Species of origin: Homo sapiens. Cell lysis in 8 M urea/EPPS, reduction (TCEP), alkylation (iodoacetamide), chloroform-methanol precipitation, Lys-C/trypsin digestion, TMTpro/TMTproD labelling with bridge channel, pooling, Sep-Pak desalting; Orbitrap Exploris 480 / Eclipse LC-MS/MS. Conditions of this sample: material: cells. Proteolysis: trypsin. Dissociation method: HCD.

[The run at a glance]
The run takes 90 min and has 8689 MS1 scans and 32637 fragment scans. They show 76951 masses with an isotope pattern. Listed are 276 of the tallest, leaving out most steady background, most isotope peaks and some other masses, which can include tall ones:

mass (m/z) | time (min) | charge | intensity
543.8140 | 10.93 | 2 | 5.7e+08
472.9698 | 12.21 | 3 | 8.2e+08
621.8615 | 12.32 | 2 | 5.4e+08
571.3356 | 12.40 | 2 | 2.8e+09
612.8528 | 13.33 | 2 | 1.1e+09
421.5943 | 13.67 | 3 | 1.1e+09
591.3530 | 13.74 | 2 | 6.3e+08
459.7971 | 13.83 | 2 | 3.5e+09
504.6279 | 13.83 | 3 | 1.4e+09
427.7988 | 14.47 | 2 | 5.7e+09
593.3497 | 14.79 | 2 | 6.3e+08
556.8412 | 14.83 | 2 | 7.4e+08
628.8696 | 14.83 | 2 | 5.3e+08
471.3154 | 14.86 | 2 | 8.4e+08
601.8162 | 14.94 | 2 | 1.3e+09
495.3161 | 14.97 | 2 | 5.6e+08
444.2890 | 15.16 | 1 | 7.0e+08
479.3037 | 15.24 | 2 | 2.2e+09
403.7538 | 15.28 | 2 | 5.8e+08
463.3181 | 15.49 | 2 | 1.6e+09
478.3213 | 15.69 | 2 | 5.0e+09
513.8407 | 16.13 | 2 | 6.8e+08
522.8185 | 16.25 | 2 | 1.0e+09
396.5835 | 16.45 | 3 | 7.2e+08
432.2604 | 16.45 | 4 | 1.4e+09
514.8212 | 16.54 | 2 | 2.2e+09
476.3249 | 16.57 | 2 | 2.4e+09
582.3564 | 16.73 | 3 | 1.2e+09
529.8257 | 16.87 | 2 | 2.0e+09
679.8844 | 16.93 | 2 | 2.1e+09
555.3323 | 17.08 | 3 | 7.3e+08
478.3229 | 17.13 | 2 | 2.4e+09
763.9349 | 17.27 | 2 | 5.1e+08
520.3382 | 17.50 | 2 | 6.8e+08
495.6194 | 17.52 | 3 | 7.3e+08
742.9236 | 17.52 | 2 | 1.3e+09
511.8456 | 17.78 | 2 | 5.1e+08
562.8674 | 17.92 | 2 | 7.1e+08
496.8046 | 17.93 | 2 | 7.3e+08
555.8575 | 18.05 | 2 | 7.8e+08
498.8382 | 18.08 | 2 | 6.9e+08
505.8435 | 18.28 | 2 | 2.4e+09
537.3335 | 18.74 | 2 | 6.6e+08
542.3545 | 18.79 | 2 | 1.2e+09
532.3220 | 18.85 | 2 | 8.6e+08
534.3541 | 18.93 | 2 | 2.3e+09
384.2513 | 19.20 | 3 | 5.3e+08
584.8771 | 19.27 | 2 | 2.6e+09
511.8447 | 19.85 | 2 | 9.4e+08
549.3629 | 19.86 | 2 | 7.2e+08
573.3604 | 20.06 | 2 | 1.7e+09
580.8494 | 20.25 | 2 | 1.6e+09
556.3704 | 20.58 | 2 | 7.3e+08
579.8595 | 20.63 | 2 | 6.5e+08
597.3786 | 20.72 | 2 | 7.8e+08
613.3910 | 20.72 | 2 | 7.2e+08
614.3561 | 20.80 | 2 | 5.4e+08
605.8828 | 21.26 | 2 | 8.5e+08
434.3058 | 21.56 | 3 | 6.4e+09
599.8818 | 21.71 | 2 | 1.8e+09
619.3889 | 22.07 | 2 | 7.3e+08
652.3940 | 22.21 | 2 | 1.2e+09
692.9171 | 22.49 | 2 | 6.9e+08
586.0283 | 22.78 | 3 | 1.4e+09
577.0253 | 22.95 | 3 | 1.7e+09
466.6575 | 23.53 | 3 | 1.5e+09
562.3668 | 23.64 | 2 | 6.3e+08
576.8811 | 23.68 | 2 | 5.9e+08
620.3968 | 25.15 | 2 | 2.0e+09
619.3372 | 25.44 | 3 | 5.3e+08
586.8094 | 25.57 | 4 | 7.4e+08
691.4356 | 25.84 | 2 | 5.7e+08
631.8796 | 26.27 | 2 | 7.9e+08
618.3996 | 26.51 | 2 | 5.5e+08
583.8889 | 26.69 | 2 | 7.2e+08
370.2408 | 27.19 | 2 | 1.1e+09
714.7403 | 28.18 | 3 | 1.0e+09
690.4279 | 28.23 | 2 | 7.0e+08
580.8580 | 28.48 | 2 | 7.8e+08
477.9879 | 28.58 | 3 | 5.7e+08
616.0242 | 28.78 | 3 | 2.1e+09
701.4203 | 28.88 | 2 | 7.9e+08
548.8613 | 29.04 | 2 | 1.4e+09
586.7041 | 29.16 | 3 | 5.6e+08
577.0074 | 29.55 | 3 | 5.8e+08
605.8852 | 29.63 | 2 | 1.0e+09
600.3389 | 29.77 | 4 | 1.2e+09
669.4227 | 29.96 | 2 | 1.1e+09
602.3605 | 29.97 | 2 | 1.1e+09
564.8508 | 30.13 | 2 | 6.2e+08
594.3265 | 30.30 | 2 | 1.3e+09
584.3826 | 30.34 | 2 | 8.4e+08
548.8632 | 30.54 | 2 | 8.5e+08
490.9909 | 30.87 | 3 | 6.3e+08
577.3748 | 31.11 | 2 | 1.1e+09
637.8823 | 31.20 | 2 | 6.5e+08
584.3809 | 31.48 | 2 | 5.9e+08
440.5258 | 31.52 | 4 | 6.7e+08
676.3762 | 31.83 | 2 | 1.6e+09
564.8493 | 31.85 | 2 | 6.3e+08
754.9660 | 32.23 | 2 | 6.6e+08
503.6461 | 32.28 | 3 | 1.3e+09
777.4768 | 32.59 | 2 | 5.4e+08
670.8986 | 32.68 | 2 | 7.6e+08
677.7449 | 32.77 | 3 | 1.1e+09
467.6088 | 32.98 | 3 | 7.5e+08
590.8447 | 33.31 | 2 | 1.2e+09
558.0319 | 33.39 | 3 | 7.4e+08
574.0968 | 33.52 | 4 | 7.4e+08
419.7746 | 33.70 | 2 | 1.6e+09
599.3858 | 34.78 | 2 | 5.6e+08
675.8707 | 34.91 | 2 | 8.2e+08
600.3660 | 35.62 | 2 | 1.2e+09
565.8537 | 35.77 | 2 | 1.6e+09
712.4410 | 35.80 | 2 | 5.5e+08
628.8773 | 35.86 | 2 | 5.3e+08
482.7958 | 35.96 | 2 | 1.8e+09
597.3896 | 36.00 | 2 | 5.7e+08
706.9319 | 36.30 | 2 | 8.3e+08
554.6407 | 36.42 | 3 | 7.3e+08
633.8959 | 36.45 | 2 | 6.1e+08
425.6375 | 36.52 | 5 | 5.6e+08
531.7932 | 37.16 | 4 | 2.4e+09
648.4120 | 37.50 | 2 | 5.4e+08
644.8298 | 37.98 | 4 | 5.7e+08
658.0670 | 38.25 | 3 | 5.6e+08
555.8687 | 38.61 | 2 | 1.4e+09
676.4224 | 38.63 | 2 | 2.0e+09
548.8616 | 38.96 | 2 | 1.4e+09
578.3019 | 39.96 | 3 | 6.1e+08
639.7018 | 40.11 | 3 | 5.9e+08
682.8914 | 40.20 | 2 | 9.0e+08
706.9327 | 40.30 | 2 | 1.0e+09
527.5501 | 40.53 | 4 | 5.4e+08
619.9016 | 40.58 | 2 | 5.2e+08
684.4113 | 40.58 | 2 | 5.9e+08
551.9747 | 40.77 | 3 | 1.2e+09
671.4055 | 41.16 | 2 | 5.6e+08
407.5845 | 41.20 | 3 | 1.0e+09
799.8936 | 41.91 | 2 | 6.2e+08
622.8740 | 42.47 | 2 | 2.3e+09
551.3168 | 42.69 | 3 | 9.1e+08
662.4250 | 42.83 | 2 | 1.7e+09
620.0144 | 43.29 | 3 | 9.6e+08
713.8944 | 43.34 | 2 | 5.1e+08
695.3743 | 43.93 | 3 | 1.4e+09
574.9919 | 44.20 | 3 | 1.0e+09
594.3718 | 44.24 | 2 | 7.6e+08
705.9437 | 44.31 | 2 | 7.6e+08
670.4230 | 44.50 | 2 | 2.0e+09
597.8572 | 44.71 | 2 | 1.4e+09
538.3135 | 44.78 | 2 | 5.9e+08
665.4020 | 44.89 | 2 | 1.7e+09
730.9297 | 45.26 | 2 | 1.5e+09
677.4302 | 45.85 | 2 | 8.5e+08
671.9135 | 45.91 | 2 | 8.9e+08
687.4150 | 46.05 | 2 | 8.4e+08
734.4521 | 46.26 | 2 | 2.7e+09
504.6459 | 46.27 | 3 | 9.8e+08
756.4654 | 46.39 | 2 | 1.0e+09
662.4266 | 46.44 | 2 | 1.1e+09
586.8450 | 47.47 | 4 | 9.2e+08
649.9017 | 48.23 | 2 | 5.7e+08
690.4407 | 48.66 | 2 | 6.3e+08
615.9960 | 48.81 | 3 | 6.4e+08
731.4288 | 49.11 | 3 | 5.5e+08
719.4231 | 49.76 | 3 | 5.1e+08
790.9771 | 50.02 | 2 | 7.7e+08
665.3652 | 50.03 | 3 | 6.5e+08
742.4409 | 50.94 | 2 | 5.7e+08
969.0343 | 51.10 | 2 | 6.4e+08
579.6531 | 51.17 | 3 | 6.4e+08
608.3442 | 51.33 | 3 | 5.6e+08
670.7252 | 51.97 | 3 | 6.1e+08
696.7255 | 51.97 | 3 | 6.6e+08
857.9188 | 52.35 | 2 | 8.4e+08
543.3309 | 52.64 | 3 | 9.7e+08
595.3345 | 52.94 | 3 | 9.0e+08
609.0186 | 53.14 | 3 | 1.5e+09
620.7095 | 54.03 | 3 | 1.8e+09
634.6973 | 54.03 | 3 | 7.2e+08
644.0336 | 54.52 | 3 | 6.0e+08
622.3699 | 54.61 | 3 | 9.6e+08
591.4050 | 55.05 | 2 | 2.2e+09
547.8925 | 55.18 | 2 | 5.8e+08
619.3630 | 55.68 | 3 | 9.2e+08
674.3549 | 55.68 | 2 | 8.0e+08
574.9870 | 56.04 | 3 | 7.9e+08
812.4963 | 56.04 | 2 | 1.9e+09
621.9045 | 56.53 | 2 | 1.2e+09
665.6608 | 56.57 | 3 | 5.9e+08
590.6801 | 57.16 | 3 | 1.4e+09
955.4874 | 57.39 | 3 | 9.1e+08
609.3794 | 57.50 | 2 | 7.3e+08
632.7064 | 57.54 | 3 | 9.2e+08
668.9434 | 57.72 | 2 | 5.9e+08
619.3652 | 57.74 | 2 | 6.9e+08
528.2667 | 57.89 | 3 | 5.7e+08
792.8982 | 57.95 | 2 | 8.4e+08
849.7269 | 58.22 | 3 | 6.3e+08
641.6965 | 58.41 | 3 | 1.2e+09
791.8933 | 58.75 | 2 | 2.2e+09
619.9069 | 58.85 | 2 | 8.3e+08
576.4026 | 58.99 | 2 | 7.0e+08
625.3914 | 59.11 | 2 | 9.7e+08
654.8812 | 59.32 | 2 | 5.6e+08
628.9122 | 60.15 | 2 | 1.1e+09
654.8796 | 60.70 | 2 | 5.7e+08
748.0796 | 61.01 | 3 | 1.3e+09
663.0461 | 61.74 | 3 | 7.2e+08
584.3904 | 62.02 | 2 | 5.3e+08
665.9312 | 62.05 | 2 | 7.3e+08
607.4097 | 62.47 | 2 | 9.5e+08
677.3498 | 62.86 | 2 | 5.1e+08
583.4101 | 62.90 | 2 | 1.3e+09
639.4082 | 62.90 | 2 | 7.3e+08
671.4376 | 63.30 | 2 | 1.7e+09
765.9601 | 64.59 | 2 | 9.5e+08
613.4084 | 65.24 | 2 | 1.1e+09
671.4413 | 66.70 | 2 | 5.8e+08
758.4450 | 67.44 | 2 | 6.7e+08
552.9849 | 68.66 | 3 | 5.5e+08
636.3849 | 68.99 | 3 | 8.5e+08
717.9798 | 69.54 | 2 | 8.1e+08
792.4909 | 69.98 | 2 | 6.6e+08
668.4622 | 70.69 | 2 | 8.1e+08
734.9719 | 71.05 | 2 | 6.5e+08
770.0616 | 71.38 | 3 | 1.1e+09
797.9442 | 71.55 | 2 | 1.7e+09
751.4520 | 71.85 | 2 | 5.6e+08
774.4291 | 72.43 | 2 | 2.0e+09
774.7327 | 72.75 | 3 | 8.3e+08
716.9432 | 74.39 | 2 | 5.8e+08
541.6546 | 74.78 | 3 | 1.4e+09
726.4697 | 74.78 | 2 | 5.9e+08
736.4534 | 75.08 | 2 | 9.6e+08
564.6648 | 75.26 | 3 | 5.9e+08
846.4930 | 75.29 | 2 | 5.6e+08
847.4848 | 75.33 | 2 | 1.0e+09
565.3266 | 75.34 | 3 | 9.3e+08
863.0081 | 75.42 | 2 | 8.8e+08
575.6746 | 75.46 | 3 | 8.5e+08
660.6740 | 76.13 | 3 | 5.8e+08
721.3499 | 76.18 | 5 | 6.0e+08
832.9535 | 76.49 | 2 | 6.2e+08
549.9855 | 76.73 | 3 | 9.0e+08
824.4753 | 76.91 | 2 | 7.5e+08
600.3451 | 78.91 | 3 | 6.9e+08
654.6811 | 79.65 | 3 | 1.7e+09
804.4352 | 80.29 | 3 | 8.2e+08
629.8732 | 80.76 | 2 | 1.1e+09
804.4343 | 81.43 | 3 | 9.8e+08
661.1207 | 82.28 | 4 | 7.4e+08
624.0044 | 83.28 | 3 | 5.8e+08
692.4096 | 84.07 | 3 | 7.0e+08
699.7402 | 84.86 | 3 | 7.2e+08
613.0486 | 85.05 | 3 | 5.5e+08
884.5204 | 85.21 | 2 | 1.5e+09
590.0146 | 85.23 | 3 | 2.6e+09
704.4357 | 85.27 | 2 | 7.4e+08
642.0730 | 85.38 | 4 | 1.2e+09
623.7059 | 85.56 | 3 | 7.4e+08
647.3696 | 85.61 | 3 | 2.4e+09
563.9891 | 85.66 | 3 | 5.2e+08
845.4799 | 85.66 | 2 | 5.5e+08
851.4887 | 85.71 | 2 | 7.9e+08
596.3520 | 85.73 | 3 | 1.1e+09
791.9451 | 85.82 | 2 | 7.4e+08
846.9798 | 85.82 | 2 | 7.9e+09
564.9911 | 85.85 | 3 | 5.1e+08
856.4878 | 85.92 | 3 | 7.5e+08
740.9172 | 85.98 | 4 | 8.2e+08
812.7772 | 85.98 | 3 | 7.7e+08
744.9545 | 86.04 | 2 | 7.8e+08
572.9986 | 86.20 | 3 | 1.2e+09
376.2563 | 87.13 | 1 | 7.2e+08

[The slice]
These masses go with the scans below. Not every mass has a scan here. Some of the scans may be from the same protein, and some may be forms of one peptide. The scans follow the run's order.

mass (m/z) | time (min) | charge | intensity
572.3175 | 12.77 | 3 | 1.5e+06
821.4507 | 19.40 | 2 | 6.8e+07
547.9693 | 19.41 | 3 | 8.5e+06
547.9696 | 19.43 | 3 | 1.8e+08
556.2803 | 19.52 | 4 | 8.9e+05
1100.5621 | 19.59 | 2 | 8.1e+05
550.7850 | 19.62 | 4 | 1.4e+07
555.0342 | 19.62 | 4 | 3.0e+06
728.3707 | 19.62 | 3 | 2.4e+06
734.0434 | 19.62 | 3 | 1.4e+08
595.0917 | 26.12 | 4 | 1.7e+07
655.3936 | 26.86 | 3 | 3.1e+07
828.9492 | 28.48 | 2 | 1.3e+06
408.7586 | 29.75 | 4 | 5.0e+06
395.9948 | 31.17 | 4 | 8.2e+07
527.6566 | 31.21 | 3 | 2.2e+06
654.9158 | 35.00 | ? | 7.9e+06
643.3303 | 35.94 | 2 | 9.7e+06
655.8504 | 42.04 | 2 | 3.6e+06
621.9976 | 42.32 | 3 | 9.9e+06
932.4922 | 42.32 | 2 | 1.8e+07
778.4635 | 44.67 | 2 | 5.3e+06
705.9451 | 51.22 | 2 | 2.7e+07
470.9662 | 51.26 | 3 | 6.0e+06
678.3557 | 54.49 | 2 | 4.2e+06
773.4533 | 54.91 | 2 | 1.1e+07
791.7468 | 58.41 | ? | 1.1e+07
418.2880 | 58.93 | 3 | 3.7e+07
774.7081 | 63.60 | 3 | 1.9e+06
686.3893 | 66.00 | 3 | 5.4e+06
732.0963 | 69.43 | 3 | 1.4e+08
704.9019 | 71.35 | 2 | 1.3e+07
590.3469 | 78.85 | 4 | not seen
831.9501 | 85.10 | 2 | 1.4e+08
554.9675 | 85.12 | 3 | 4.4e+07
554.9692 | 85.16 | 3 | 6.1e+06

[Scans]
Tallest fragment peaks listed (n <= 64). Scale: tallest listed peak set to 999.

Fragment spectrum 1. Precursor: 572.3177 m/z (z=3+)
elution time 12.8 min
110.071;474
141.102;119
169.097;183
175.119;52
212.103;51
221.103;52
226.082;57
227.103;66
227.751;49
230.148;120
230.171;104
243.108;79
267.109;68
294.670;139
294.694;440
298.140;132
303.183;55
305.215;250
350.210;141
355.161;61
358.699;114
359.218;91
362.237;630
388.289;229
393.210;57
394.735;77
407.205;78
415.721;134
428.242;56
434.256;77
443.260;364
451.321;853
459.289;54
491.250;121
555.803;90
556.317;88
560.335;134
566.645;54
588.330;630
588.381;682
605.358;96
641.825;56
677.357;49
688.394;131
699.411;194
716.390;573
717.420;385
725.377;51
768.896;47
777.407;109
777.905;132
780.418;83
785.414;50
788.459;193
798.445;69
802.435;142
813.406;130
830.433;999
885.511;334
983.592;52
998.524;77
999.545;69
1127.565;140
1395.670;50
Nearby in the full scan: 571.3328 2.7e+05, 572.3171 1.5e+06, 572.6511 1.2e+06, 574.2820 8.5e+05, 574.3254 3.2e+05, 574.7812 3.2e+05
Peak assignments: y1 at 451.321; y2 at 588.381; y2²⁺ at 294.694; y3 at 717.420; y3²⁺ at 359.218; y4 at 788.459; y4²⁺ at 394.735; y5 at 885.511; y5²⁺ at 443.260; y6 at 999.545; y9²⁺ at 677.357; b1 at 362.237; b2 at 459.289; b3 at 588.330; b4 at 716.390; b5 at 830.433; b7 at 998.524; b8 at 1127.565; y3-H2O at 699.411; y3-H2O²⁺ at 350.210; y5-H2O²⁺ at 434.256; b5-NH3 at 813.406; a3 at 560.335; a4 at 688.394; a5 at 802.435; prec-NH3³⁺ at 566.645; int(PA-CO) at 141.102; int(PA) at 169.097; int(NP) at 212.103; int(PE) at 227.103; int(QN) at 243.108; int(EH) at 267.109; int(PAE) at 298.140; int(PEQ) at 355.161; H immonium at 110.071; cleaved tag at 305.215
Likeliest peptide: [+304.2071]-GPEQNPAEHK[+304.2071]
Certainty: 99%
From: Mitotic deacetylase-associated SANT domain protein (MIDEAS, Q6PJG2)

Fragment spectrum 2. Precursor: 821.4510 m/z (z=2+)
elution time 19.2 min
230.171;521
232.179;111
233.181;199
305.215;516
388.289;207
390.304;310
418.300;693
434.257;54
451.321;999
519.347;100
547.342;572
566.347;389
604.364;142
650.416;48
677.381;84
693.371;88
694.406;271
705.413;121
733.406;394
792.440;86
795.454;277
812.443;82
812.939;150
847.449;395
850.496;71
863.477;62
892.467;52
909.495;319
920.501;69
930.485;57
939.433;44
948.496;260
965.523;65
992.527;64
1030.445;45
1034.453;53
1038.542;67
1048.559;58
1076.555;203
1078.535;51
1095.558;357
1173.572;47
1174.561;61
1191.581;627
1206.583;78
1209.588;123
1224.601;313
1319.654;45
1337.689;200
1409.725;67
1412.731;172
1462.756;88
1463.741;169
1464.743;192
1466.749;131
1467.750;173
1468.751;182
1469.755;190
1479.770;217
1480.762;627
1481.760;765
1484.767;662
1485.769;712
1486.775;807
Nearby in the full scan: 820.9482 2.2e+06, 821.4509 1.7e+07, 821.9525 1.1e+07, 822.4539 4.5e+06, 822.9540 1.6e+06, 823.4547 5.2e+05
Peak assignments: y1 at 451.321; y2 at 566.347; y3 at 694.406; y4 at 795.454; y5 at 909.495; y6 at 1038.542; y7 at 1095.558; y8 at 1224.601; b1 at 418.300; b2 at 547.342; b3 at 604.364; b4 at 733.406; b5 at 847.449; b6 at 948.496; b7 at 1076.555; b8 at 1191.581; y3-NH3 at 677.381; y5-NH3 at 892.467; y7-NH3 at 1078.535; y8-H2O at 1206.583; b6-H2O at 930.485; b8-H2O at 1173.572; b8-NH3 at 1174.561; a1 at 390.304; a2 at 519.347; a4 at 705.413; a6 at 920.501; a7 at 1048.559; prec-H2O²⁺ at 812.443; prec-NH3²⁺ at 812.939; cleaved tag at 305.215
Likeliest peptide: [+304.2071]-LEGENTQDK[+304.2071]
Certainty: 99%
From: Staphylococcal nuclease domain-containing protein 1 (SND1, Q7KZF4)
Probably mixed in: [+304.2071]-ETSAVAEAQK[+304.2071] (2+), giving y3 at 650.416; b4 at 693.371; b5 at 792.440; y5 at 850.496; b6 at 863.477; b7 at 992.527

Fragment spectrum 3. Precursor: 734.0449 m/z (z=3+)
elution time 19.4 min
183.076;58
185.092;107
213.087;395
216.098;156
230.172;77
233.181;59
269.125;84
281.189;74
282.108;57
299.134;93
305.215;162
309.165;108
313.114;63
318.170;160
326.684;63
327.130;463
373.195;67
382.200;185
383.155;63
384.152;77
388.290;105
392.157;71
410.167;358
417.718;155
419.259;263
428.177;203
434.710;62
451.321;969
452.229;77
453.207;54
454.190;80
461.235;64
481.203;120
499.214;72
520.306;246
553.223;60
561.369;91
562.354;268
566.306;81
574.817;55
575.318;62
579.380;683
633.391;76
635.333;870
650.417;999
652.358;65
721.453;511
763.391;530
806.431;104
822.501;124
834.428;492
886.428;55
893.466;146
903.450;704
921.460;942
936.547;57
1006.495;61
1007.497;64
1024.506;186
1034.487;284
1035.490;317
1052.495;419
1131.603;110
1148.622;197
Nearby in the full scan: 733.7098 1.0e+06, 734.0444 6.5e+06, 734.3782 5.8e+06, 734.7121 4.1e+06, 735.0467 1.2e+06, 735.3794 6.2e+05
Peak assignments: y1 at 451.321; y2 at 579.380; y3 at 650.417; y4 at 721.453; y5 at 822.501; y6 at 936.547; y8 at 1148.622; y8²⁺ at 574.817; b1 at 419.259; b2 at 520.306; b3 at 635.333; b4 at 763.391; b5 at 834.428; b6 at 921.460; b7 at 1052.495; y2-H2O at 561.369; y2-NH3 at 562.354; y3-NH3 at 633.391; y8-NH3 at 1131.603; y8-NH3²⁺ at 566.306; b6-H2O at 903.450; b7-H2O at 1034.487; a5 at 806.431; a6 at 893.466; a7 at 1024.506; int(PD-CO) at 185.092; int(PD) at 213.087; int(NT) at 216.098; int(PDN) at 327.130; int(PDNT) at 428.177; int(PDNTA) at 499.214; cleaved tag at 305.215; y8²⁺+i at 575.318; b7-H2O+i at 1035.490
Likeliest peptide: [+304.2071]-NTDQASMPDNTAAQK[+304.2071]
Certainty: 99%
From: Myosin-9 (MYH9, P35579) (or a close relative)

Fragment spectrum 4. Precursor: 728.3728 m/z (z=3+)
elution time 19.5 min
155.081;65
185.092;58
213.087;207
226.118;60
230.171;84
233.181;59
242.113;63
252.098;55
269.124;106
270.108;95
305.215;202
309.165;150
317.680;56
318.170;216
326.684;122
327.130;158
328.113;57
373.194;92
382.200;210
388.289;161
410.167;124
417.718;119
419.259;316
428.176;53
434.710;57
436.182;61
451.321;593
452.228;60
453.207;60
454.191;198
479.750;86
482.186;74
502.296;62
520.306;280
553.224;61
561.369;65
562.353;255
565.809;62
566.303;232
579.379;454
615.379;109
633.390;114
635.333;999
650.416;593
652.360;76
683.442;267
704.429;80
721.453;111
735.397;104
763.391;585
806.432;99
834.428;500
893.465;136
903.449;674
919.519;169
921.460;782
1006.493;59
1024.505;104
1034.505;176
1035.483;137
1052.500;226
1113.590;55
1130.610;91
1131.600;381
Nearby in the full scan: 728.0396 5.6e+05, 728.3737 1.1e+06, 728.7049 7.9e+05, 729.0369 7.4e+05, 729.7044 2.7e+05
Peak assignments: no ion series assigned
Likeliest peptide: not identified

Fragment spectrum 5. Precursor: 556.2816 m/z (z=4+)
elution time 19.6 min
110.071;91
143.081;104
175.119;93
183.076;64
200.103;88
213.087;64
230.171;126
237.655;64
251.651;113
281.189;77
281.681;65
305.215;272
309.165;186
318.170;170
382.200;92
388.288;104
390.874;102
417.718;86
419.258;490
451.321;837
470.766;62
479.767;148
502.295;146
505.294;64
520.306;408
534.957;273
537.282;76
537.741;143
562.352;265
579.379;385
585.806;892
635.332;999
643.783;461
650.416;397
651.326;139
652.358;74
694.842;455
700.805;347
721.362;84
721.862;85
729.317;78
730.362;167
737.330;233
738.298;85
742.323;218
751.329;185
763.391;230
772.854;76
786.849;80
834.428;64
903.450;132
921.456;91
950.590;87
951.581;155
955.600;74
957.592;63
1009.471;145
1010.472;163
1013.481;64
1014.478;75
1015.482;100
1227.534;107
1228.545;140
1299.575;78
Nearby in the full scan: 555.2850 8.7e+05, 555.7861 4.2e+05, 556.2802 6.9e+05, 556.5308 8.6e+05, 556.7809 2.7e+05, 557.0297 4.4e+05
Relative to scan 3, the neutral mass is about 21.98 Da heavier. Shared peaks include scan 3's b2, b3, b4, b5, b6, y1, y2 and y3. Shifted by that mass, divided by the ion's charge: scan 3's y8²⁺ to 585.806.
Peak assignments: y1 at 451.321; y2 at 579.379; y3 at 650.416; y7²⁺ at 537.282; y8²⁺ at 585.806; y9²⁺ at 651.326; y10²⁺ at 694.842; y11²⁺ at 730.362; b1 at 419.258; b2 at 520.306; b3 at 635.332; b4 at 763.391; b5 at 834.428; b6 at 921.456; y2-NH3 at 562.352; y2-NH3²⁺ at 281.681; y11-H2O²⁺ at 721.362; b2-H2O at 502.295; b6-H2O at 903.450; int(AA) at 143.081; int(QA) at 200.103; cleaved tag at 305.215; y11-H2O²⁺+i at 721.862
Likeliest peptide: [+304.2071]-NTDQASMPDNTAAQK[+304.2071], carrying a sodium ion in place of a proton (+21.982 Da) at an undetermined site
Certainty: 90%
From: Myosin-9 (MYH9, P35579) (or a close relative)

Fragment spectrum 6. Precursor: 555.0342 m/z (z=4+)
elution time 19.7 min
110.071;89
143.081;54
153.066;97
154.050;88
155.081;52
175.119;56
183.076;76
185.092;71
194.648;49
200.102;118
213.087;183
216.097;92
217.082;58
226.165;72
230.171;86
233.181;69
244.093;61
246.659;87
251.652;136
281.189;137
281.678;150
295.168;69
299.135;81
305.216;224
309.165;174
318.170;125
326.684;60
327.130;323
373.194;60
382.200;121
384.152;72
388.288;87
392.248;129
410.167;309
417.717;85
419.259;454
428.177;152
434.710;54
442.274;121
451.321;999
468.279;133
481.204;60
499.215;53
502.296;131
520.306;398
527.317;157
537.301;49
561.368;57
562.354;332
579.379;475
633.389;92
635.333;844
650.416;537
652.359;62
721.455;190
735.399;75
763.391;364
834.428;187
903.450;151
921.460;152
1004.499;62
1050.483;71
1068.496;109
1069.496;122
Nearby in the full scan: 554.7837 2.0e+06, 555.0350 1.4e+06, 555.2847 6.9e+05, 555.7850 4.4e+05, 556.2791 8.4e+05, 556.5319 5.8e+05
Peak assignments: y1 at 451.321; y1²⁺ at 226.165; y2 at 579.379; y3 at 650.416; y4 at 721.455; b1 at 419.259; b2 at 520.306; b3 at 635.333; b4 at 763.391; b5 at 834.428; b6 at 921.460; b7 at 1068.496; y2-H2O at 561.368; y2-NH3 at 562.354; y2-NH3²⁺ at 281.678; y3-NH3 at 633.389; b2-H2O at 502.296; b6-H2O at 903.450; b7-CH4SO at 1004.499; b7-H2O at 1050.483; a4 at 735.399; int(AA) at 143.081; int(PD-CO) at 185.092; int(QA) at 200.102; int(PD) at 213.087; int(NT) at 216.097; int(TD) at 217.082; int(DQ) at 244.093; int(PDN) at 327.130; int(PDNT) at 428.177; int(PDNTA) at 499.215; cleaved tag at 305.216; b7+i at 1069.496
Likeliest peptide: [+304.2071]-NTDQASM[+15.9949]PDNTAAQK[+304.2071] picked at isotope +1
Certainty: 98%
From: Myosin-9 (MYH9, P35579) (or a close relative)

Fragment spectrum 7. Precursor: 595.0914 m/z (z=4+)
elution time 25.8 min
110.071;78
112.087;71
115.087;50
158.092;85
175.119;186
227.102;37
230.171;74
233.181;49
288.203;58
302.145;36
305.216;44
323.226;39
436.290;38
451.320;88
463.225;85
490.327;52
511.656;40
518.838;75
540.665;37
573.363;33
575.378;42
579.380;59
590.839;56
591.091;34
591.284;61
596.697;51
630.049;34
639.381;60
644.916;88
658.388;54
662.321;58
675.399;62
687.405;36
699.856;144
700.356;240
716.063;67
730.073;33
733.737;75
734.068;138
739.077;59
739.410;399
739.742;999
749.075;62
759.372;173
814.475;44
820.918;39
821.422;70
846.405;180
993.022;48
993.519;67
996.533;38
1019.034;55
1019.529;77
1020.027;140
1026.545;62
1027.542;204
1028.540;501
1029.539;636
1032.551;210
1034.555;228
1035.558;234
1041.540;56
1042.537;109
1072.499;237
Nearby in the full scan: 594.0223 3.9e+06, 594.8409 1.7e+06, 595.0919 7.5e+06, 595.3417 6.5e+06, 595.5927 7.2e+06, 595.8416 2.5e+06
Peak assignments: y1 at 175.119; y5 at 463.225; y6 at 591.284; y7 at 662.321; y8 at 759.372; y9 at 846.405; y11 at 1072.499; y14²⁺ at 699.856; y16²⁺ at 820.918; b3²⁺ at 490.327; b4²⁺ at 518.838; b5²⁺ at 575.378; y1-NH3 at 158.092; y3-NH3 at 302.145; b6-NH3²⁺ at 644.916; prec-NH3⁴⁺ at 590.839; R-NH3 immonium at 112.087; cleaved tag at 305.216; prec-NH3⁴⁺+i at 591.091; y14²⁺+i at 700.356; y16²⁺+i at 821.422
Likeliest peptide: [+304.2071]-K[+304.2071]LEGIRPESPAQGSGSR
Certainty: 99%
From: Paladin (PALD1, Q9ULE6)

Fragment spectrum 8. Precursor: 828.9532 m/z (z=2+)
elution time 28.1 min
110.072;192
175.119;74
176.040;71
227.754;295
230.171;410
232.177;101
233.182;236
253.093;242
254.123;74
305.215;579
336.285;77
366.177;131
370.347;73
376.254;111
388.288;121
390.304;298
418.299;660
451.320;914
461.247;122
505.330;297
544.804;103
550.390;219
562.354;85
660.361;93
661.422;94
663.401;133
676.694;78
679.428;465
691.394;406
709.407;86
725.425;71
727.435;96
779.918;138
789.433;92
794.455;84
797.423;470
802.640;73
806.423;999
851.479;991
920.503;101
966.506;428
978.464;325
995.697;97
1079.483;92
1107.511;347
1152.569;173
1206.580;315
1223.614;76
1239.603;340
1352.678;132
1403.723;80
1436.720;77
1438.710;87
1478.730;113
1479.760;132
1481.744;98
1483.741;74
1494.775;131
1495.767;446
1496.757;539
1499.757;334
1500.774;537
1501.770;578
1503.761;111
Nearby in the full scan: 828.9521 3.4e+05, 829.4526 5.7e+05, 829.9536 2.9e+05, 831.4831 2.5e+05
Peak assignments: y1 at 451.320; y2 at 550.390; y3 at 679.428; y4 at 794.455; y5 at 851.479; y6 at 966.506; y8 at 1152.569; y9 at 1239.603; b1 at 418.299; b2 at 505.330; b3 at 562.354; b4 at 691.394; b5 at 806.423; b7 at 978.464; b8 at 1107.511; b9 at 1206.580; y3-H2O at 661.422; a1 at 390.304; a4 at 663.401; cleaved tag at 305.215
Likeliest peptide: [+304.2071]-LSGEN[+0.9840]GDEVK[+304.2071]
Certainty: 99%
From: Cytochrome c oxidase assembly factor 1 homolog (COA1, Q9GZY4)

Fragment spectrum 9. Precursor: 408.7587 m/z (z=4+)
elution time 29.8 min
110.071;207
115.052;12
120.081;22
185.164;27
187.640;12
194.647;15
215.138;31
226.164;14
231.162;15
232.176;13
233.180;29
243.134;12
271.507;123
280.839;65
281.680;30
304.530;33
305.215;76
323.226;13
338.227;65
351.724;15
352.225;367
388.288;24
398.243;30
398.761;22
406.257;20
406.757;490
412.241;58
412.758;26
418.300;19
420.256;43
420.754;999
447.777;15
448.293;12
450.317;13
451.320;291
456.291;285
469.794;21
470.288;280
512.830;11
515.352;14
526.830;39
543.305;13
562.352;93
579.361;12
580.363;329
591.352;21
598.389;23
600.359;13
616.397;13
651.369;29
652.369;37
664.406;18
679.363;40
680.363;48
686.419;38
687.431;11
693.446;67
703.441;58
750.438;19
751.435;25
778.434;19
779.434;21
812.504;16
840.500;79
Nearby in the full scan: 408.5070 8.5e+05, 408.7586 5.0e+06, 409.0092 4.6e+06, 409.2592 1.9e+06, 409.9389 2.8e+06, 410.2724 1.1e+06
Peak assignments: y1 at 451.320; y1²⁺ at 226.164; y2 at 580.363; y3 at 693.446; b1²⁺ at 231.162; b3 at 703.441; b3²⁺ at 352.225; b4 at 840.500; b4²⁺ at 420.754; b4³⁺ at 280.839; b5²⁺ at 470.288; b6²⁺ at 526.830; b7²⁺ at 591.352; y2-H2O at 562.352; y2-H2O²⁺ at 281.680; b3-NH3 at 686.419; b4-NH3²⁺ at 412.241; a4 at 812.504; int(LE-CO) at 215.138; int(LE) at 243.134; H immonium at 110.071; cleaved tag at 305.215
Likeliest peptide: [+304.2071]-RLEHVLEK[+304.2071]
Certainty: 99%
From: Ras and Rab interactor 1 (RIN1, Q13671)

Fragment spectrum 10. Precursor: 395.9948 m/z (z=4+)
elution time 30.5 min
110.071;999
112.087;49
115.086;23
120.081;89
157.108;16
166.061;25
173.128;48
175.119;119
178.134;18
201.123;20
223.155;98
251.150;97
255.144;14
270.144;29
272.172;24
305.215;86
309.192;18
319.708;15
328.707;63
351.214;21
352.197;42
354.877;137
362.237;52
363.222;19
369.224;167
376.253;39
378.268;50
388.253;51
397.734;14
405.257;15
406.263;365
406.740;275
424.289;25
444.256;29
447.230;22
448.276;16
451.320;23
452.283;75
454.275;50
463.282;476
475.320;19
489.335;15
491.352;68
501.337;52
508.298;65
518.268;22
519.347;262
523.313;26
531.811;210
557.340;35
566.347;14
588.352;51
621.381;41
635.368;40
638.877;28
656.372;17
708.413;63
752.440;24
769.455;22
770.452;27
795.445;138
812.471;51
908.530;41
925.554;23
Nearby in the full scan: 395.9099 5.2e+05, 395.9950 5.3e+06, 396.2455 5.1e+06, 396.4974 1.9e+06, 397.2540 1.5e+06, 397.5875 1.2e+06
Peak assignments: y1 at 175.119; y2 at 272.172; y3 at 369.224; y5²⁺ at 319.708; y6²⁺ at 363.222; y7 at 812.471; y7²⁺ at 406.740; y8 at 925.554; y8²⁺ at 463.282; y8³⁺ at 309.192; y9²⁺ at 531.811; y9³⁺ at 354.877; y10²⁺ at 588.352; b1 at 406.263; b2 at 519.347; b3²⁺ at 328.707; y1-H2O at 157.108; y2-NH3 at 255.144; y3-H2O at 351.214; y3-NH3 at 352.197; y4-NH3 at 508.298; y5-NH3 at 621.381; y6-NH3 at 708.413; y7-NH3 at 795.445; y7-H2O²⁺ at 397.734; y8-NH3 at 908.530; y8-H2O²⁺ at 454.275; b2-H2O at 501.337; a1 at 378.268; a2 at 491.352; int(LS-CO) at 173.128; int(LS) at 201.123; int(IH-CO) at 223.155; int(IH) at 251.150; int(SSIR) at 444.256; H immonium at 110.071; R-NH3 immonium at 112.087; cleaved tag at 305.215
Likeliest peptide: [+304.2071]-TIHLSSIRPPR
Certainty: 99%
From: Staphylococcal nuclease domain-containing protein 1 (SND1, Q7KZF4)

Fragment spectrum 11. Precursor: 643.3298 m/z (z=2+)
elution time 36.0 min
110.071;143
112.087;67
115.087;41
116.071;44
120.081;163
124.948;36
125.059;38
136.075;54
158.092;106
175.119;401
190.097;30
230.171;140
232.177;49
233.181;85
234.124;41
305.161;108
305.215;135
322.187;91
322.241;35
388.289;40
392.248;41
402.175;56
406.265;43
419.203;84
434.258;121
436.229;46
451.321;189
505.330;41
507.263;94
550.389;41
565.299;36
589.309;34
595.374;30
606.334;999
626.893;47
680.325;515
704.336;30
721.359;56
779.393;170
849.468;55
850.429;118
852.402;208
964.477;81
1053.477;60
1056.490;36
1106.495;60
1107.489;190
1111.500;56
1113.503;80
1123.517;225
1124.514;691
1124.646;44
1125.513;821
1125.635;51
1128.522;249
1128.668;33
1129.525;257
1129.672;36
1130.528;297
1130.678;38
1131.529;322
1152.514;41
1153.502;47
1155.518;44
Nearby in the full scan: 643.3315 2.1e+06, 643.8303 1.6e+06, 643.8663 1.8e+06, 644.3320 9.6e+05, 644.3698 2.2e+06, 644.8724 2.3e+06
Peak assignments: y1 at 175.119; y2 at 322.187; y3 at 436.229; y4 at 507.263; y5 at 606.334; y6 at 721.359; y7 at 852.402; b1 at 434.258; b2 at 565.299; b3 at 680.325; b4 at 779.393; b5 at 850.429; b6 at 964.477; y1-NH3 at 158.092; y2-NH3 at 305.161; y3-NH3 at 419.203; y5-NH3 at 589.309; y6-NH3 at 704.336; a1 at 406.265; R-NH3 immonium at 112.087; F immonium at 120.081; cleaved tag at 305.215
Likeliest peptide: [+304.2071]-EMDVANFR
Certainty: 99%
From: Paladin (PALD1, Q9ULE6)

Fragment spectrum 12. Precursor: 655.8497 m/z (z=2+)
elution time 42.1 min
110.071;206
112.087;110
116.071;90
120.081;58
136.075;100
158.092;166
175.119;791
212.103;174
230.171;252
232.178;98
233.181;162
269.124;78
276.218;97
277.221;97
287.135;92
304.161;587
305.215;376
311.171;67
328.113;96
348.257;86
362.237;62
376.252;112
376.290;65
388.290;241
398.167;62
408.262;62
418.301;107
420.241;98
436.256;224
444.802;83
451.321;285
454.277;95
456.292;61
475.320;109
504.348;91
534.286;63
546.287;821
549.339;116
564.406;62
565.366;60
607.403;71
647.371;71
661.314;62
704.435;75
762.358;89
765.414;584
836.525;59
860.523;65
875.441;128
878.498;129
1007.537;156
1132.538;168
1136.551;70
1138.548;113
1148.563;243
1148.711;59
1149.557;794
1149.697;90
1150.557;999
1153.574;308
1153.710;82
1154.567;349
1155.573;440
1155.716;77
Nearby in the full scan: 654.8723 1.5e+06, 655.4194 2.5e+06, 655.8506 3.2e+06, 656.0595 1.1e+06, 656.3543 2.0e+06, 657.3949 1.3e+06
Peak assignments: y1 at 175.119; y2 at 304.161; y4 at 546.287; y5 at 661.314; y6 at 762.358; y7 at 875.441; b1 at 436.256; b2 at 549.339; b4 at 765.414; b5 at 878.498; b6 at 1007.537; y1-NH3 at 158.092; y2-NH3 at 287.135; a1 at 408.262; R-NH3 immonium at 112.087; cleaved tag at 305.215
Likeliest peptide: [+304.2071]-MITDLEER
Certainty: 99%
From: Myosin-9 (MYH9, P35579)

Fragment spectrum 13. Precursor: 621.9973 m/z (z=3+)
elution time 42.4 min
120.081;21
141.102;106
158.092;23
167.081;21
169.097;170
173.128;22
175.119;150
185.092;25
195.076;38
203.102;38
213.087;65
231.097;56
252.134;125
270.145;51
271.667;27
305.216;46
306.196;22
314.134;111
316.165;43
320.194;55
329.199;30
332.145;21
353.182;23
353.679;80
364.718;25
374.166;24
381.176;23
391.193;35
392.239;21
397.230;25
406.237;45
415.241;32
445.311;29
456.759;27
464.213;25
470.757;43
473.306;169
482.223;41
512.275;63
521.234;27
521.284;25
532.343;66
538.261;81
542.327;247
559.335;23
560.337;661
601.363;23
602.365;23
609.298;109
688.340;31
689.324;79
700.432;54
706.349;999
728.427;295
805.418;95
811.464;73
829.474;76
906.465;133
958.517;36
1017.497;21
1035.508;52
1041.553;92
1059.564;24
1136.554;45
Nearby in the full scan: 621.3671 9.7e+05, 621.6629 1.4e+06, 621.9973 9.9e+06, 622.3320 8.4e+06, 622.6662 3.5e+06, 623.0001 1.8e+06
Peak assignments: y1 at 175.119; y3 at 391.193; y4 at 538.261; y5 at 609.298; y6 at 706.349; y6²⁺ at 353.679; y7 at 805.418; y8 at 906.465; y9 at 1035.508; y10 at 1136.554; b2 at 473.306; b3 at 560.337; b5 at 728.427; b6 at 829.474; b7 at 958.517; b8 at 1059.564; y1-NH3 at 158.092; y3-NH3 at 374.166; y4-NH3 at 521.234; y6-H2O at 688.340; y6-NH3 at 689.324; y9-H2O at 1017.497; b3-H2O at 542.327; b6-H2O at 811.464; b8-H2O at 1041.553; a2 at 445.311; a3 at 532.343; a5 at 700.432; int(PA-CO) at 141.102; int(SP-H2O) at 167.081; int(PA) at 169.097; int(SP) at 185.092; int(TE-CO) at 203.102; int(TE-H2O) at 213.087; int(TE) at 231.097; int(PAT-H2O) at 252.134; int(PAT) at 270.145; int(TET-H2O) at 314.134; int(PAF) at 316.165; int(TET) at 332.145; F immonium at 120.081; cleaved tag at 305.216
Likeliest peptide: [+304.2071]-PASPATETVPAFSER
Certainty: 99%
From: Staphylococcal nuclease domain-containing protein 1 (SND1, Q7KZF4)

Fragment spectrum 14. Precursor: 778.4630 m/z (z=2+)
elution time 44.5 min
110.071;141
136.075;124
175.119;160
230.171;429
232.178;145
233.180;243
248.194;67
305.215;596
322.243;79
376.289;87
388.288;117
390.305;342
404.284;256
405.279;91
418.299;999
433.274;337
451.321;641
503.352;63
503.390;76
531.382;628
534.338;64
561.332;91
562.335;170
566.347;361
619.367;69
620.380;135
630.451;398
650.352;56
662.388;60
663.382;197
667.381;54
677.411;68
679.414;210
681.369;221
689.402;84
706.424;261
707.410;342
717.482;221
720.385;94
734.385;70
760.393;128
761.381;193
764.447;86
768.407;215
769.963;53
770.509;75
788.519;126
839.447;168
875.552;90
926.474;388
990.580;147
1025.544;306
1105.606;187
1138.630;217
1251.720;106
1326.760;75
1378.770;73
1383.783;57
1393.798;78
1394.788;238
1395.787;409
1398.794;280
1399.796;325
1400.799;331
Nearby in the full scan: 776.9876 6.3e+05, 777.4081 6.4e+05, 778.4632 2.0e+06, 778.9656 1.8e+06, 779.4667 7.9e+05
Peak assignments: y1 at 451.321; y2 at 566.347; y3 at 681.369; y4 at 768.407; y5 at 839.447; y6 at 926.474; y7 at 1025.544; y8 at 1138.630; b1 at 418.299; b2 at 531.382; b3 at 630.451; b4 at 717.482; b5 at 788.519; b6 at 875.552; b7 at 990.580; b8 at 1105.606; b5-H2O at 770.509; a1 at 390.305; a2 at 503.390; cleaved tag at 305.215
Likeliest peptide: [+304.2071]-LIVSASDDK[+304.2071]
Certainty: 80%
Next best: [+304.2071]-LLVSASDDK[+304.2071] (20%)
Mass alone cannot separate the I and L versions.
From: WD repeat-containing protein 5 (WDR5, P61964) (or a close relative)

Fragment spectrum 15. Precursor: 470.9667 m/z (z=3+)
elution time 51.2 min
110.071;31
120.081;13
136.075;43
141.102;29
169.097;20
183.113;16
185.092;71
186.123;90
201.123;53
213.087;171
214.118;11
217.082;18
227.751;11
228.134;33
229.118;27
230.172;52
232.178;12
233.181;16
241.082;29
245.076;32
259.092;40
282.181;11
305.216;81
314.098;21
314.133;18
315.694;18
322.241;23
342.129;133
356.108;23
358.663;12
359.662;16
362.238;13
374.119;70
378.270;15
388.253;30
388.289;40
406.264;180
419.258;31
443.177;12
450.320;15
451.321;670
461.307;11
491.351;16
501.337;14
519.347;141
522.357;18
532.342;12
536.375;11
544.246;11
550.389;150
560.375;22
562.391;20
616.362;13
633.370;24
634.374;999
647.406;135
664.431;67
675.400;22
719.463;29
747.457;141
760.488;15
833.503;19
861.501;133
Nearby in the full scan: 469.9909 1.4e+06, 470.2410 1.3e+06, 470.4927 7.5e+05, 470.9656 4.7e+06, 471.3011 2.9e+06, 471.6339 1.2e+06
Peak assignments: y1 at 451.321; y2 at 550.389; y3 at 664.431; b1 at 406.264; b2 at 519.347; b3 at 634.374; b4 at 747.457; b5 at 861.501; y3-NH3 at 647.406; y4-NH3 at 760.488; b2-H2O at 501.337; b3-H2O at 616.362; a1 at 378.270; a2 at 491.351; a4 at 719.463; a5 at 833.503; int(NV-CO) at 186.123; int(LD-CO) at 201.123; int(NV) at 214.118; int(IN) at 228.134; int(LD) at 229.118; cleaved tag at 305.216
Likeliest peptide: [+304.2071]-TLDINVK[+304.2071]
Certainty: 95%
From: Dehydrogenase/reductase SDR family member 4-like 2 (DHRS4L2, Q6PKH6) (or a close relative)

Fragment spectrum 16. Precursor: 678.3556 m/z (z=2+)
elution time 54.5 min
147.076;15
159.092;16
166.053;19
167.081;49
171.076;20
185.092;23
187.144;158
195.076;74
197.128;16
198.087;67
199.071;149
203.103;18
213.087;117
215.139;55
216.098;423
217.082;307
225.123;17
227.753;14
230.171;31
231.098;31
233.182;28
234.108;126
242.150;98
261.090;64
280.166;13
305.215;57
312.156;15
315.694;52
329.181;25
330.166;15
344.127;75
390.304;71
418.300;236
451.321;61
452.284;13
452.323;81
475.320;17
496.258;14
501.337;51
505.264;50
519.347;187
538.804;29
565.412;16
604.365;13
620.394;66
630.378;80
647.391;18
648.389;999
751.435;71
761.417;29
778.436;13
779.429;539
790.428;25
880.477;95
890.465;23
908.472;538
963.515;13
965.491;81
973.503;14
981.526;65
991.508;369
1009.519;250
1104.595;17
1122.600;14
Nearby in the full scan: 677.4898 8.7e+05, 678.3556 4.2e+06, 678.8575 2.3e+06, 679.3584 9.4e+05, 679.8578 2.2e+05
Peak assignments: y2 at 234.108; b1 at 418.300; b2 at 519.347; b3 at 648.389; b4 at 779.429; b5 at 908.472; b6 at 1009.519; b7 at 1122.600; y2-H2O at 216.098; y2-NH3 at 217.082; y3-H2O at 329.181; y3-NH3 at 330.166; b2-H2O at 501.337; b3-H2O at 630.378; b4-H2O at 761.417; b5-H2O at 890.465; b6-H2O at 991.508; b7-H2O at 1104.595; a1 at 390.304; a3 at 620.394; a4 at 751.435; a5 at 880.477; a6 at 981.526; int(TL-CO) at 187.144; int(TL-H2O) at 197.128; int(TE-CO) at 203.103; int(TE-H2O) at 213.087; int(TL) at 215.139; int(TE) at 231.098; int(LQ) at 242.150; int(EM) at 261.090; cleaved tag at 305.215
Likeliest peptide: [+304.2071]-LTEMETLQS
Certainty: 99%
From: Myosin-9 (MYH9, P35579)

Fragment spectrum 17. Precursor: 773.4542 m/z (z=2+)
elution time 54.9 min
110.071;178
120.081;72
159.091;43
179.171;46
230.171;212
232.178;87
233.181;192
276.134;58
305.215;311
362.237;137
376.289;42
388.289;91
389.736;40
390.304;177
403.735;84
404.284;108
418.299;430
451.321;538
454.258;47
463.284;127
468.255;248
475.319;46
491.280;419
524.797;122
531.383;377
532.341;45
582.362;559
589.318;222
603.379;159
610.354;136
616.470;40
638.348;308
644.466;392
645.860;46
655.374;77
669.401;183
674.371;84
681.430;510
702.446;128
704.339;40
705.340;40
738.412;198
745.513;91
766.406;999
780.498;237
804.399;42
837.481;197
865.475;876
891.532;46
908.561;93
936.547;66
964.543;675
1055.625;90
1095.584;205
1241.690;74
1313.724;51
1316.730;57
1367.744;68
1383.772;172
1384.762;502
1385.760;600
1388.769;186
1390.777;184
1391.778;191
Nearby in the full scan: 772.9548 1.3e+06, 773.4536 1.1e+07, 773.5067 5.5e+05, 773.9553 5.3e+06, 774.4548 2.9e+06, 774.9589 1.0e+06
Peak assignments: y1 at 451.321; y2 at 582.362; y3 at 681.430; y4 at 780.498; y5 at 908.561; y6 at 1055.625; b1 at 362.237; b2 at 491.280; b3 at 638.348; b4 at 766.406; b5 at 865.475; b6 at 964.543; b7 at 1095.584; y5-NH3 at 891.532; a2 at 463.284; a3 at 610.354; a4 at 738.412; a5 at 837.481; a6 at 936.547; int(FQ) at 276.134; F immonium at 120.081; cleaved tag at 305.215
Likeliest peptide: [+304.2071]-GEFQVVMK[+304.2071]
Certainty: 99%
From: Paladin (PALD1, Q9ULE6)

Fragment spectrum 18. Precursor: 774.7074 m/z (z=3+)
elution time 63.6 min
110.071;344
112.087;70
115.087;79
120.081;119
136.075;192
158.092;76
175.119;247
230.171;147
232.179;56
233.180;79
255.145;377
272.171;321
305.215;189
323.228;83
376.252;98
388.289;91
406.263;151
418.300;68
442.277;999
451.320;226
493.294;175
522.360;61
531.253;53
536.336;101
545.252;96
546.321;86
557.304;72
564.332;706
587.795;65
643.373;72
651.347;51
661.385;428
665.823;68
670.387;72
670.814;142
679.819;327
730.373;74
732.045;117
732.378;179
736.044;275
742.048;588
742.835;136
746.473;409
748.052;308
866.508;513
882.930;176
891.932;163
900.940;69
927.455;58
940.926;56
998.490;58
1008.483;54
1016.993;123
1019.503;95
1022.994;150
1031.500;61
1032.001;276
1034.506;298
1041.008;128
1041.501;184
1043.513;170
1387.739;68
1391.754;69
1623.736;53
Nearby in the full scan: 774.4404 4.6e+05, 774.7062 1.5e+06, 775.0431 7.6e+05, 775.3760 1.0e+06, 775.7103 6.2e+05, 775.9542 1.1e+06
Peak assignments: no ion series assigned
Likeliest peptide: unidentified

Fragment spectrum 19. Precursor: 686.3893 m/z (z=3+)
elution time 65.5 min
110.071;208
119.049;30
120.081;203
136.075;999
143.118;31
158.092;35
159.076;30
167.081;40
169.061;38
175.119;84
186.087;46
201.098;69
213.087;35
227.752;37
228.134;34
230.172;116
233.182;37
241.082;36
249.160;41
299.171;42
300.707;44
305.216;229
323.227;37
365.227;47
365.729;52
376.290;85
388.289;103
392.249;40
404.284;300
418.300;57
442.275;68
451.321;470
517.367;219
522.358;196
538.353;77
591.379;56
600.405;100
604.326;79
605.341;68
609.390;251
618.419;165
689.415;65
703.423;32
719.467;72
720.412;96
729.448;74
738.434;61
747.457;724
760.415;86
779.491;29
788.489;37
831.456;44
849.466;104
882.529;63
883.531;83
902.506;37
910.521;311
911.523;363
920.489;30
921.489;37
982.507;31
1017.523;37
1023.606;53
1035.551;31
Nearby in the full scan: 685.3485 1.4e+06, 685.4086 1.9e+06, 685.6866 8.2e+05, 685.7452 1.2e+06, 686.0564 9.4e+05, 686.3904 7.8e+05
Peak assignments: y1 at 451.321; y2 at 522.358; y3 at 609.390; y4 at 738.434; y5 at 849.466; b1 at 404.284; b2 at 517.367; b3 at 618.419; b4 at 747.457; b5 at 910.521; b6 at 1023.606; y3-H2O at 591.379; y5-H2O at 831.456; y7-NH3 at 1017.523; b3-H2O at 600.405; b4-H2O at 729.448; a1 at 376.290; a4 at 719.467; a5 at 882.529; int(NA-CO) at 158.092; int(SA) at 159.076; int(NA) at 186.087; int(Q[-17.0265]E-CO) at 213.087; int(LN) at 228.134; int(Q[-17.0265]E) at 241.082; int(LNA) at 299.171; Y immonium at 136.075; cleaved tag at 305.216
Likeliest peptide: [+304.2071]-VITEYLNAQ[-17.0265]ESAK[+304.2071]
Certainty: 35%
From: Staphylococcal nuclease domain-containing protein 1 (SND1, Q7KZF4), if the peptide is right

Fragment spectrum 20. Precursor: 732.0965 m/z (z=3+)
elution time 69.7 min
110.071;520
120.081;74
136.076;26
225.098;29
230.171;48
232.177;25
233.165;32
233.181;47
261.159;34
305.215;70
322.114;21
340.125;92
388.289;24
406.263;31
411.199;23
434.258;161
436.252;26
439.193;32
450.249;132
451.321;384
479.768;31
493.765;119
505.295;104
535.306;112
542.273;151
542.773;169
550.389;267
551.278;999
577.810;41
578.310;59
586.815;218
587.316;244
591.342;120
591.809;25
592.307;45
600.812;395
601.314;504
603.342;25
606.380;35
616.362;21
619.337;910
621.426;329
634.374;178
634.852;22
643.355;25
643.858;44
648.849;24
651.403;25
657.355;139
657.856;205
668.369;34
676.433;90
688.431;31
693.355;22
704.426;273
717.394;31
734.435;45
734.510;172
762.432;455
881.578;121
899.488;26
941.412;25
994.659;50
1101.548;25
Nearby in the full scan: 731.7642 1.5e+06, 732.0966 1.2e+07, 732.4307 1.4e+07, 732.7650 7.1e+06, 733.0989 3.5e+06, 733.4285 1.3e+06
Peak assignments: y1 at 451.321; y2 at 550.389; y3 at 621.426; y4 at 734.510; y5 at 881.578; y6 at 994.659; b1 at 434.258; b2 at 535.306; b3 at 634.374; b4 at 762.432; b5 at 899.488; b5²⁺ at 450.249; b6²⁺ at 493.765; b7 at 1101.548; b7²⁺ at 551.278; b8²⁺ at 600.812; b9²⁺ at 657.355; b3-H2O at 616.362; b7-H2O²⁺ at 542.273; b8-H2O²⁺ at 591.809; a1 at 406.263; a3 at 606.380; a4 at 734.435; int(HS) at 225.098; int(LF-CO) at 233.165; int(LF) at 261.159; int(HSD-H2O) at 322.114; int(HSD) at 340.125; int(HSDV) at 439.193; H immonium at 110.071; F immonium at 120.081; cleaved tag at 305.215; b7-H2O²⁺+i at 542.773; b8²⁺+i at 601.314; b9²⁺+i at 657.856
Likeliest peptide: [+304.2071]-ETVQHSDVLFLAVK[+304.2071]
Certainty: 99%
From: Pyrroline-5-carboxylate reductase 1, mitochondrial (PYCR1, P32322)

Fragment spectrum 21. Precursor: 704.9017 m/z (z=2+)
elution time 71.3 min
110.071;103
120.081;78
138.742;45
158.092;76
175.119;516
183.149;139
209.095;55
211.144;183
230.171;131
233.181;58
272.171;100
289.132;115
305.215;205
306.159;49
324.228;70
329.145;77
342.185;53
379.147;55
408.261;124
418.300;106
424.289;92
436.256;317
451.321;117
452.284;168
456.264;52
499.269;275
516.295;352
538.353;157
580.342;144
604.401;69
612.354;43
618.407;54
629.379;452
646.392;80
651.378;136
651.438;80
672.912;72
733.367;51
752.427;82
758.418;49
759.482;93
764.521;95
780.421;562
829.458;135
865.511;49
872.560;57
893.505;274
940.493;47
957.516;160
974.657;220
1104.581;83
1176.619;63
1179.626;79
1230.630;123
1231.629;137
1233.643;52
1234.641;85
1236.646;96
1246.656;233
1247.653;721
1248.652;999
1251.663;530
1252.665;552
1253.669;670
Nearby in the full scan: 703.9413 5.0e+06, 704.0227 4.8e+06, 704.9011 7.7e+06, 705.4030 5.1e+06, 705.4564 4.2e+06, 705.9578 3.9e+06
Peak assignments: y1 at 175.119; y2 at 306.159; y4 at 516.295; y5 at 629.379; y6 at 758.418; y7 at 829.458; y8 at 957.516; b1 at 452.284; b2 at 580.342; b3 at 651.378; b4 at 780.421; b5 at 893.505; y1-NH3 at 158.092; y2-NH3 at 289.132; y4-NH3 at 499.269; y5-NH3 at 612.354; y8-NH3 at 940.493; a1 at 424.289; a4 at 752.427; a5 at 865.511; int(IPL) at 324.228; int(QAE) at 329.145; int(PLM) at 342.185; F immonium at 120.081; cleaved tag at 305.215
Likeliest peptide: [+304.2071]-FQAEIPLMR
Certainty: 99%
From: Mitotic deacetylase-associated SANT domain protein (MIDEAS, Q6PJG2)

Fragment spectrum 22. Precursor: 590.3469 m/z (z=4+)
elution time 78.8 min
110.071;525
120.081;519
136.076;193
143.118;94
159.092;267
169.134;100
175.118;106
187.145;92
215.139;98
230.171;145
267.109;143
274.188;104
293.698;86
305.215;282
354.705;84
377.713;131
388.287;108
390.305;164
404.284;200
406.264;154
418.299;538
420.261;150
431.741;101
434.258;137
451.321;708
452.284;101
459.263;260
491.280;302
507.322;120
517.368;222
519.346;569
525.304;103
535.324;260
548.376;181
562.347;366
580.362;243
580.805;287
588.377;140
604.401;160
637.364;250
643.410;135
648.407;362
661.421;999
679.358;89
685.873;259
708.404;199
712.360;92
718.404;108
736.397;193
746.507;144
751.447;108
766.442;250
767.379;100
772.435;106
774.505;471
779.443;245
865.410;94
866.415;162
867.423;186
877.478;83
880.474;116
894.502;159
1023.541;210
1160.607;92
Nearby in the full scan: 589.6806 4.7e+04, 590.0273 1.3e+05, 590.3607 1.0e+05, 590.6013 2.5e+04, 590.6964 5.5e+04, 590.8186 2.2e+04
Peak assignments: y1 at 451.321; y2 at 580.362; y3 at 766.442; y4 at 894.502; y5 at 1023.541; y6 at 1160.607; y6²⁺ at 580.805; y8²⁺ at 685.873; y9²⁺ at 736.397; b1 at 418.299; b2 at 517.368; b3 at 604.401; b4 at 661.421; b5 at 774.505; y2-H2O at 562.347; y4-NH3 at 877.478; b4-H2O at 643.410; a1 at 390.305; a5 at 746.507; int(IT-CO) at 187.145; int(IT) at 215.139; int(HE) at 267.109; H immonium at 110.071; W immonium at 159.092; cleaved tag at 305.215
Likeliest peptide: [+304.2071]-IVSGIITPIHEQWEK[+304.2071]
Certainty: 99%
From: Proteasome inhibitor PI31 subunit (PSMF1, Q92530)

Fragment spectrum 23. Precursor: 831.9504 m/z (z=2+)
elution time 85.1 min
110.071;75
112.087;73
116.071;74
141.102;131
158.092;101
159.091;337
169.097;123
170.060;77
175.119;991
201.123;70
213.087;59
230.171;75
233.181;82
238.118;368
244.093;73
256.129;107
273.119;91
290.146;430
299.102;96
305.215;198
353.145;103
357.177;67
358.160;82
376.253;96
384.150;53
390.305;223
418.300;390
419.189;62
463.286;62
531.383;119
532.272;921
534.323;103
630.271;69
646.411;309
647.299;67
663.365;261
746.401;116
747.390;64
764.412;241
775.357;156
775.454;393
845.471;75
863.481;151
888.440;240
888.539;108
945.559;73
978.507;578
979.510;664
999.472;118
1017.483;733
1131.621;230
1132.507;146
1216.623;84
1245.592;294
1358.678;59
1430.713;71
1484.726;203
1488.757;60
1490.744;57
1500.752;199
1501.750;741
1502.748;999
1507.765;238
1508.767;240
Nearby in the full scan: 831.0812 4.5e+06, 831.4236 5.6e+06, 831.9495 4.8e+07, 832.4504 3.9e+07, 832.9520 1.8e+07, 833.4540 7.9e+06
Peak assignments: y1 at 175.119; y2 at 290.146; y3 at 419.189; y4 at 532.272; y5 at 647.299; y7 at 775.357; y8 at 888.440; y9 at 1017.483; y10 at 1132.507; y11 at 1245.592; b1 at 418.300; b2 at 531.383; b3 at 646.411; b4 at 775.454; b5 at 888.539; b6 at 945.559; b8 at 1131.621; y1-NH3 at 158.092; y2-NH3 at 273.119; y5-NH3 at 630.271; y9-H2O at 999.472; a1 at 390.305; int(GAD) at 244.093; int(IGAD) at 357.177; int(LDE) at 358.160; R-NH3 immonium at 112.087; cleaved tag at 305.215
Likeliest peptide: [+304.2071]-ILDEIGADIEDR
Certainty: 99%
From: Pyrroline-5-carboxylate reductase 1, mitochondrial (PYCR1, P32322)

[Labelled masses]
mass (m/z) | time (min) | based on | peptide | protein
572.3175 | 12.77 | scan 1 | [+304.2071]-GPEQNPAEHK[+304.2071] | MIDEAS
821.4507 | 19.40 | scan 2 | [+304.2071]-LEGENTQDK[+304.2071] | SND1
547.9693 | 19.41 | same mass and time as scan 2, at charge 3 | [+304.2071]-LEGENTQDK[+304.2071] | SND1
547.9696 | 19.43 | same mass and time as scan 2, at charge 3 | [+304.2071]-LEGENTQDK[+304.2071] | SND1
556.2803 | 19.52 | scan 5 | [+304.2071]-NTDQASMPDNTAAQK[+304.2071] + a sodium ion in place of a proton (+21.982 Da) (site open) | MYH9 (or a close relative)
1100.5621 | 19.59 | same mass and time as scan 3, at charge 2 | [+304.2071]-NTDQASMPDNTAAQK[+304.2071] | MYH9 (or a close relative)
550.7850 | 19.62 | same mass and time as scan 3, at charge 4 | [+304.2071]-NTDQASMPDNTAAQK[+304.2071] | MYH9 (or a close relative)
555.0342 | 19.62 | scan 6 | [+304.2071]-NTDQASM[+15.9949]PDNTAAQK[+304.2071] picked at isotope +1 | MYH9 (or a close relative)
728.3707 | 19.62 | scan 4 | unknown | -
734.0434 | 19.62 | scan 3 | [+304.2071]-NTDQASMPDNTAAQK[+304.2071] | MYH9 (or a close relative)
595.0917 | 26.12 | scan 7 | [+304.2071]-K[+304.2071]LEGIRPESPAQGSGSR | PALD1
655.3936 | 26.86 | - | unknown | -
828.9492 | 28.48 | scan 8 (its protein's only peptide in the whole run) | [+304.2071]-LSGEN[+0.9840]GDEVK[+304.2071] | COA1 (rests on one peptide)
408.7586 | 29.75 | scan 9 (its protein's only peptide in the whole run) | [+304.2071]-RLEHVLEK[+304.2071] | RIN1 (rests on one peptide)
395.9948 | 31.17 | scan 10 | [+304.2071]-TIHLSSIRPPR | SND1
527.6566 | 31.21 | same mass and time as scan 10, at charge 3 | [+304.2071]-TIHLSSIRPPR | SND1
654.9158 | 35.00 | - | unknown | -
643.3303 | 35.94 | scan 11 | [+304.2071]-EMDVANFR | PALD1
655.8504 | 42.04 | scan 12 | [+304.2071]-MITDLEER | MYH9
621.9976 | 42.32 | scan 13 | [+304.2071]-PASPATETVPAFSER | SND1
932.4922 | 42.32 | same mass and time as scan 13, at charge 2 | [+304.2071]-PASPATETVPAFSER | SND1
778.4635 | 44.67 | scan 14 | [+304.2071]-LIVSASDDK[+304.2071] (I or L uncertain) | WDR5 (or a close relative)
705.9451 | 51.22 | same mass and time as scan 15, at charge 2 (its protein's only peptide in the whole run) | [+304.2071]-TLDINVK[+304.2071] | DHRS4L2 (or a close relative) (rests on one peptide)
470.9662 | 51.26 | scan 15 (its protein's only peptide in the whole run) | [+304.2071]-TLDINVK[+304.2071] | DHRS4L2 (or a close relative) (rests on one peptide)
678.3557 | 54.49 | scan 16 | [+304.2071]-LTEMETLQS | MYH9
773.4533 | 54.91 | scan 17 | [+304.2071]-GEFQVVMK[+304.2071] | PALD1
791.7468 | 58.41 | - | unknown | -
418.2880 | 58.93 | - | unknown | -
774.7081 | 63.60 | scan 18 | unknown | -
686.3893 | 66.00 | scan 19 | [+304.2071]-VITEYLNAQ[-17.0265]ESAK[+304.2071] (only a guess) | SND1, if the peptide is right
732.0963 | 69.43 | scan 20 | [+304.2071]-ETVQHSDVLFLAVK[+304.2071] | PYCR1
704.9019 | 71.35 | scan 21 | [+304.2071]-FQAEIPLMR | MIDEAS
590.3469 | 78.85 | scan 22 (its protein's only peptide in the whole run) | [+304.2071]-IVSGIITPIHEQWEK[+304.2071] | PSMF1 (rests on one peptide)
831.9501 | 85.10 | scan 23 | [+304.2071]-ILDEIGADIEDR | PYCR1
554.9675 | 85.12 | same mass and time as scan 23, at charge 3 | [+304.2071]-ILDEIGADIEDR | PYCR1
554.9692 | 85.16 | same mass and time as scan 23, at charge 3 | [+304.2071]-ILDEIGADIEDR | PYCR1

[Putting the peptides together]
- Scans 1 and 21: 2 peptides of Mitotic deacetylase-associated SANT domain protein (MIDEAS, Q6PJG2). These scans cover residues 553-562 and 729-737 of its 1045 residues.
- Scans 2, 10 and 13: 3 peptides of Staphylococcal nuclease domain-containing protein 1 (SND1, Q7KZF4). These scans cover residues 367-386 and 424-438 of its 910 residues. Scan 19 may belong here too.
- Scans 3, 5, 6, 12 and 16: 3 peptides of Myosin-9 (MYH9, P35579). These scans cover residues 359-373, 868-876 and 1028-1035 of its 1960 residues. 1 of the peptides could also come from a close relative.
- Scans 7, 11 and 17: 3 peptides of Paladin (PALD1, Q9ULE6). These scans cover residues 398-414, 500-507 and 704-711 of its 856 residues.
- Scans 20 and 23: 2 peptides of Pyrroline-5-carboxylate reductase 1, mitochondrial (PYCR1, P32322). These scans cover residues 58-71 and 78-89 of its 319 residues.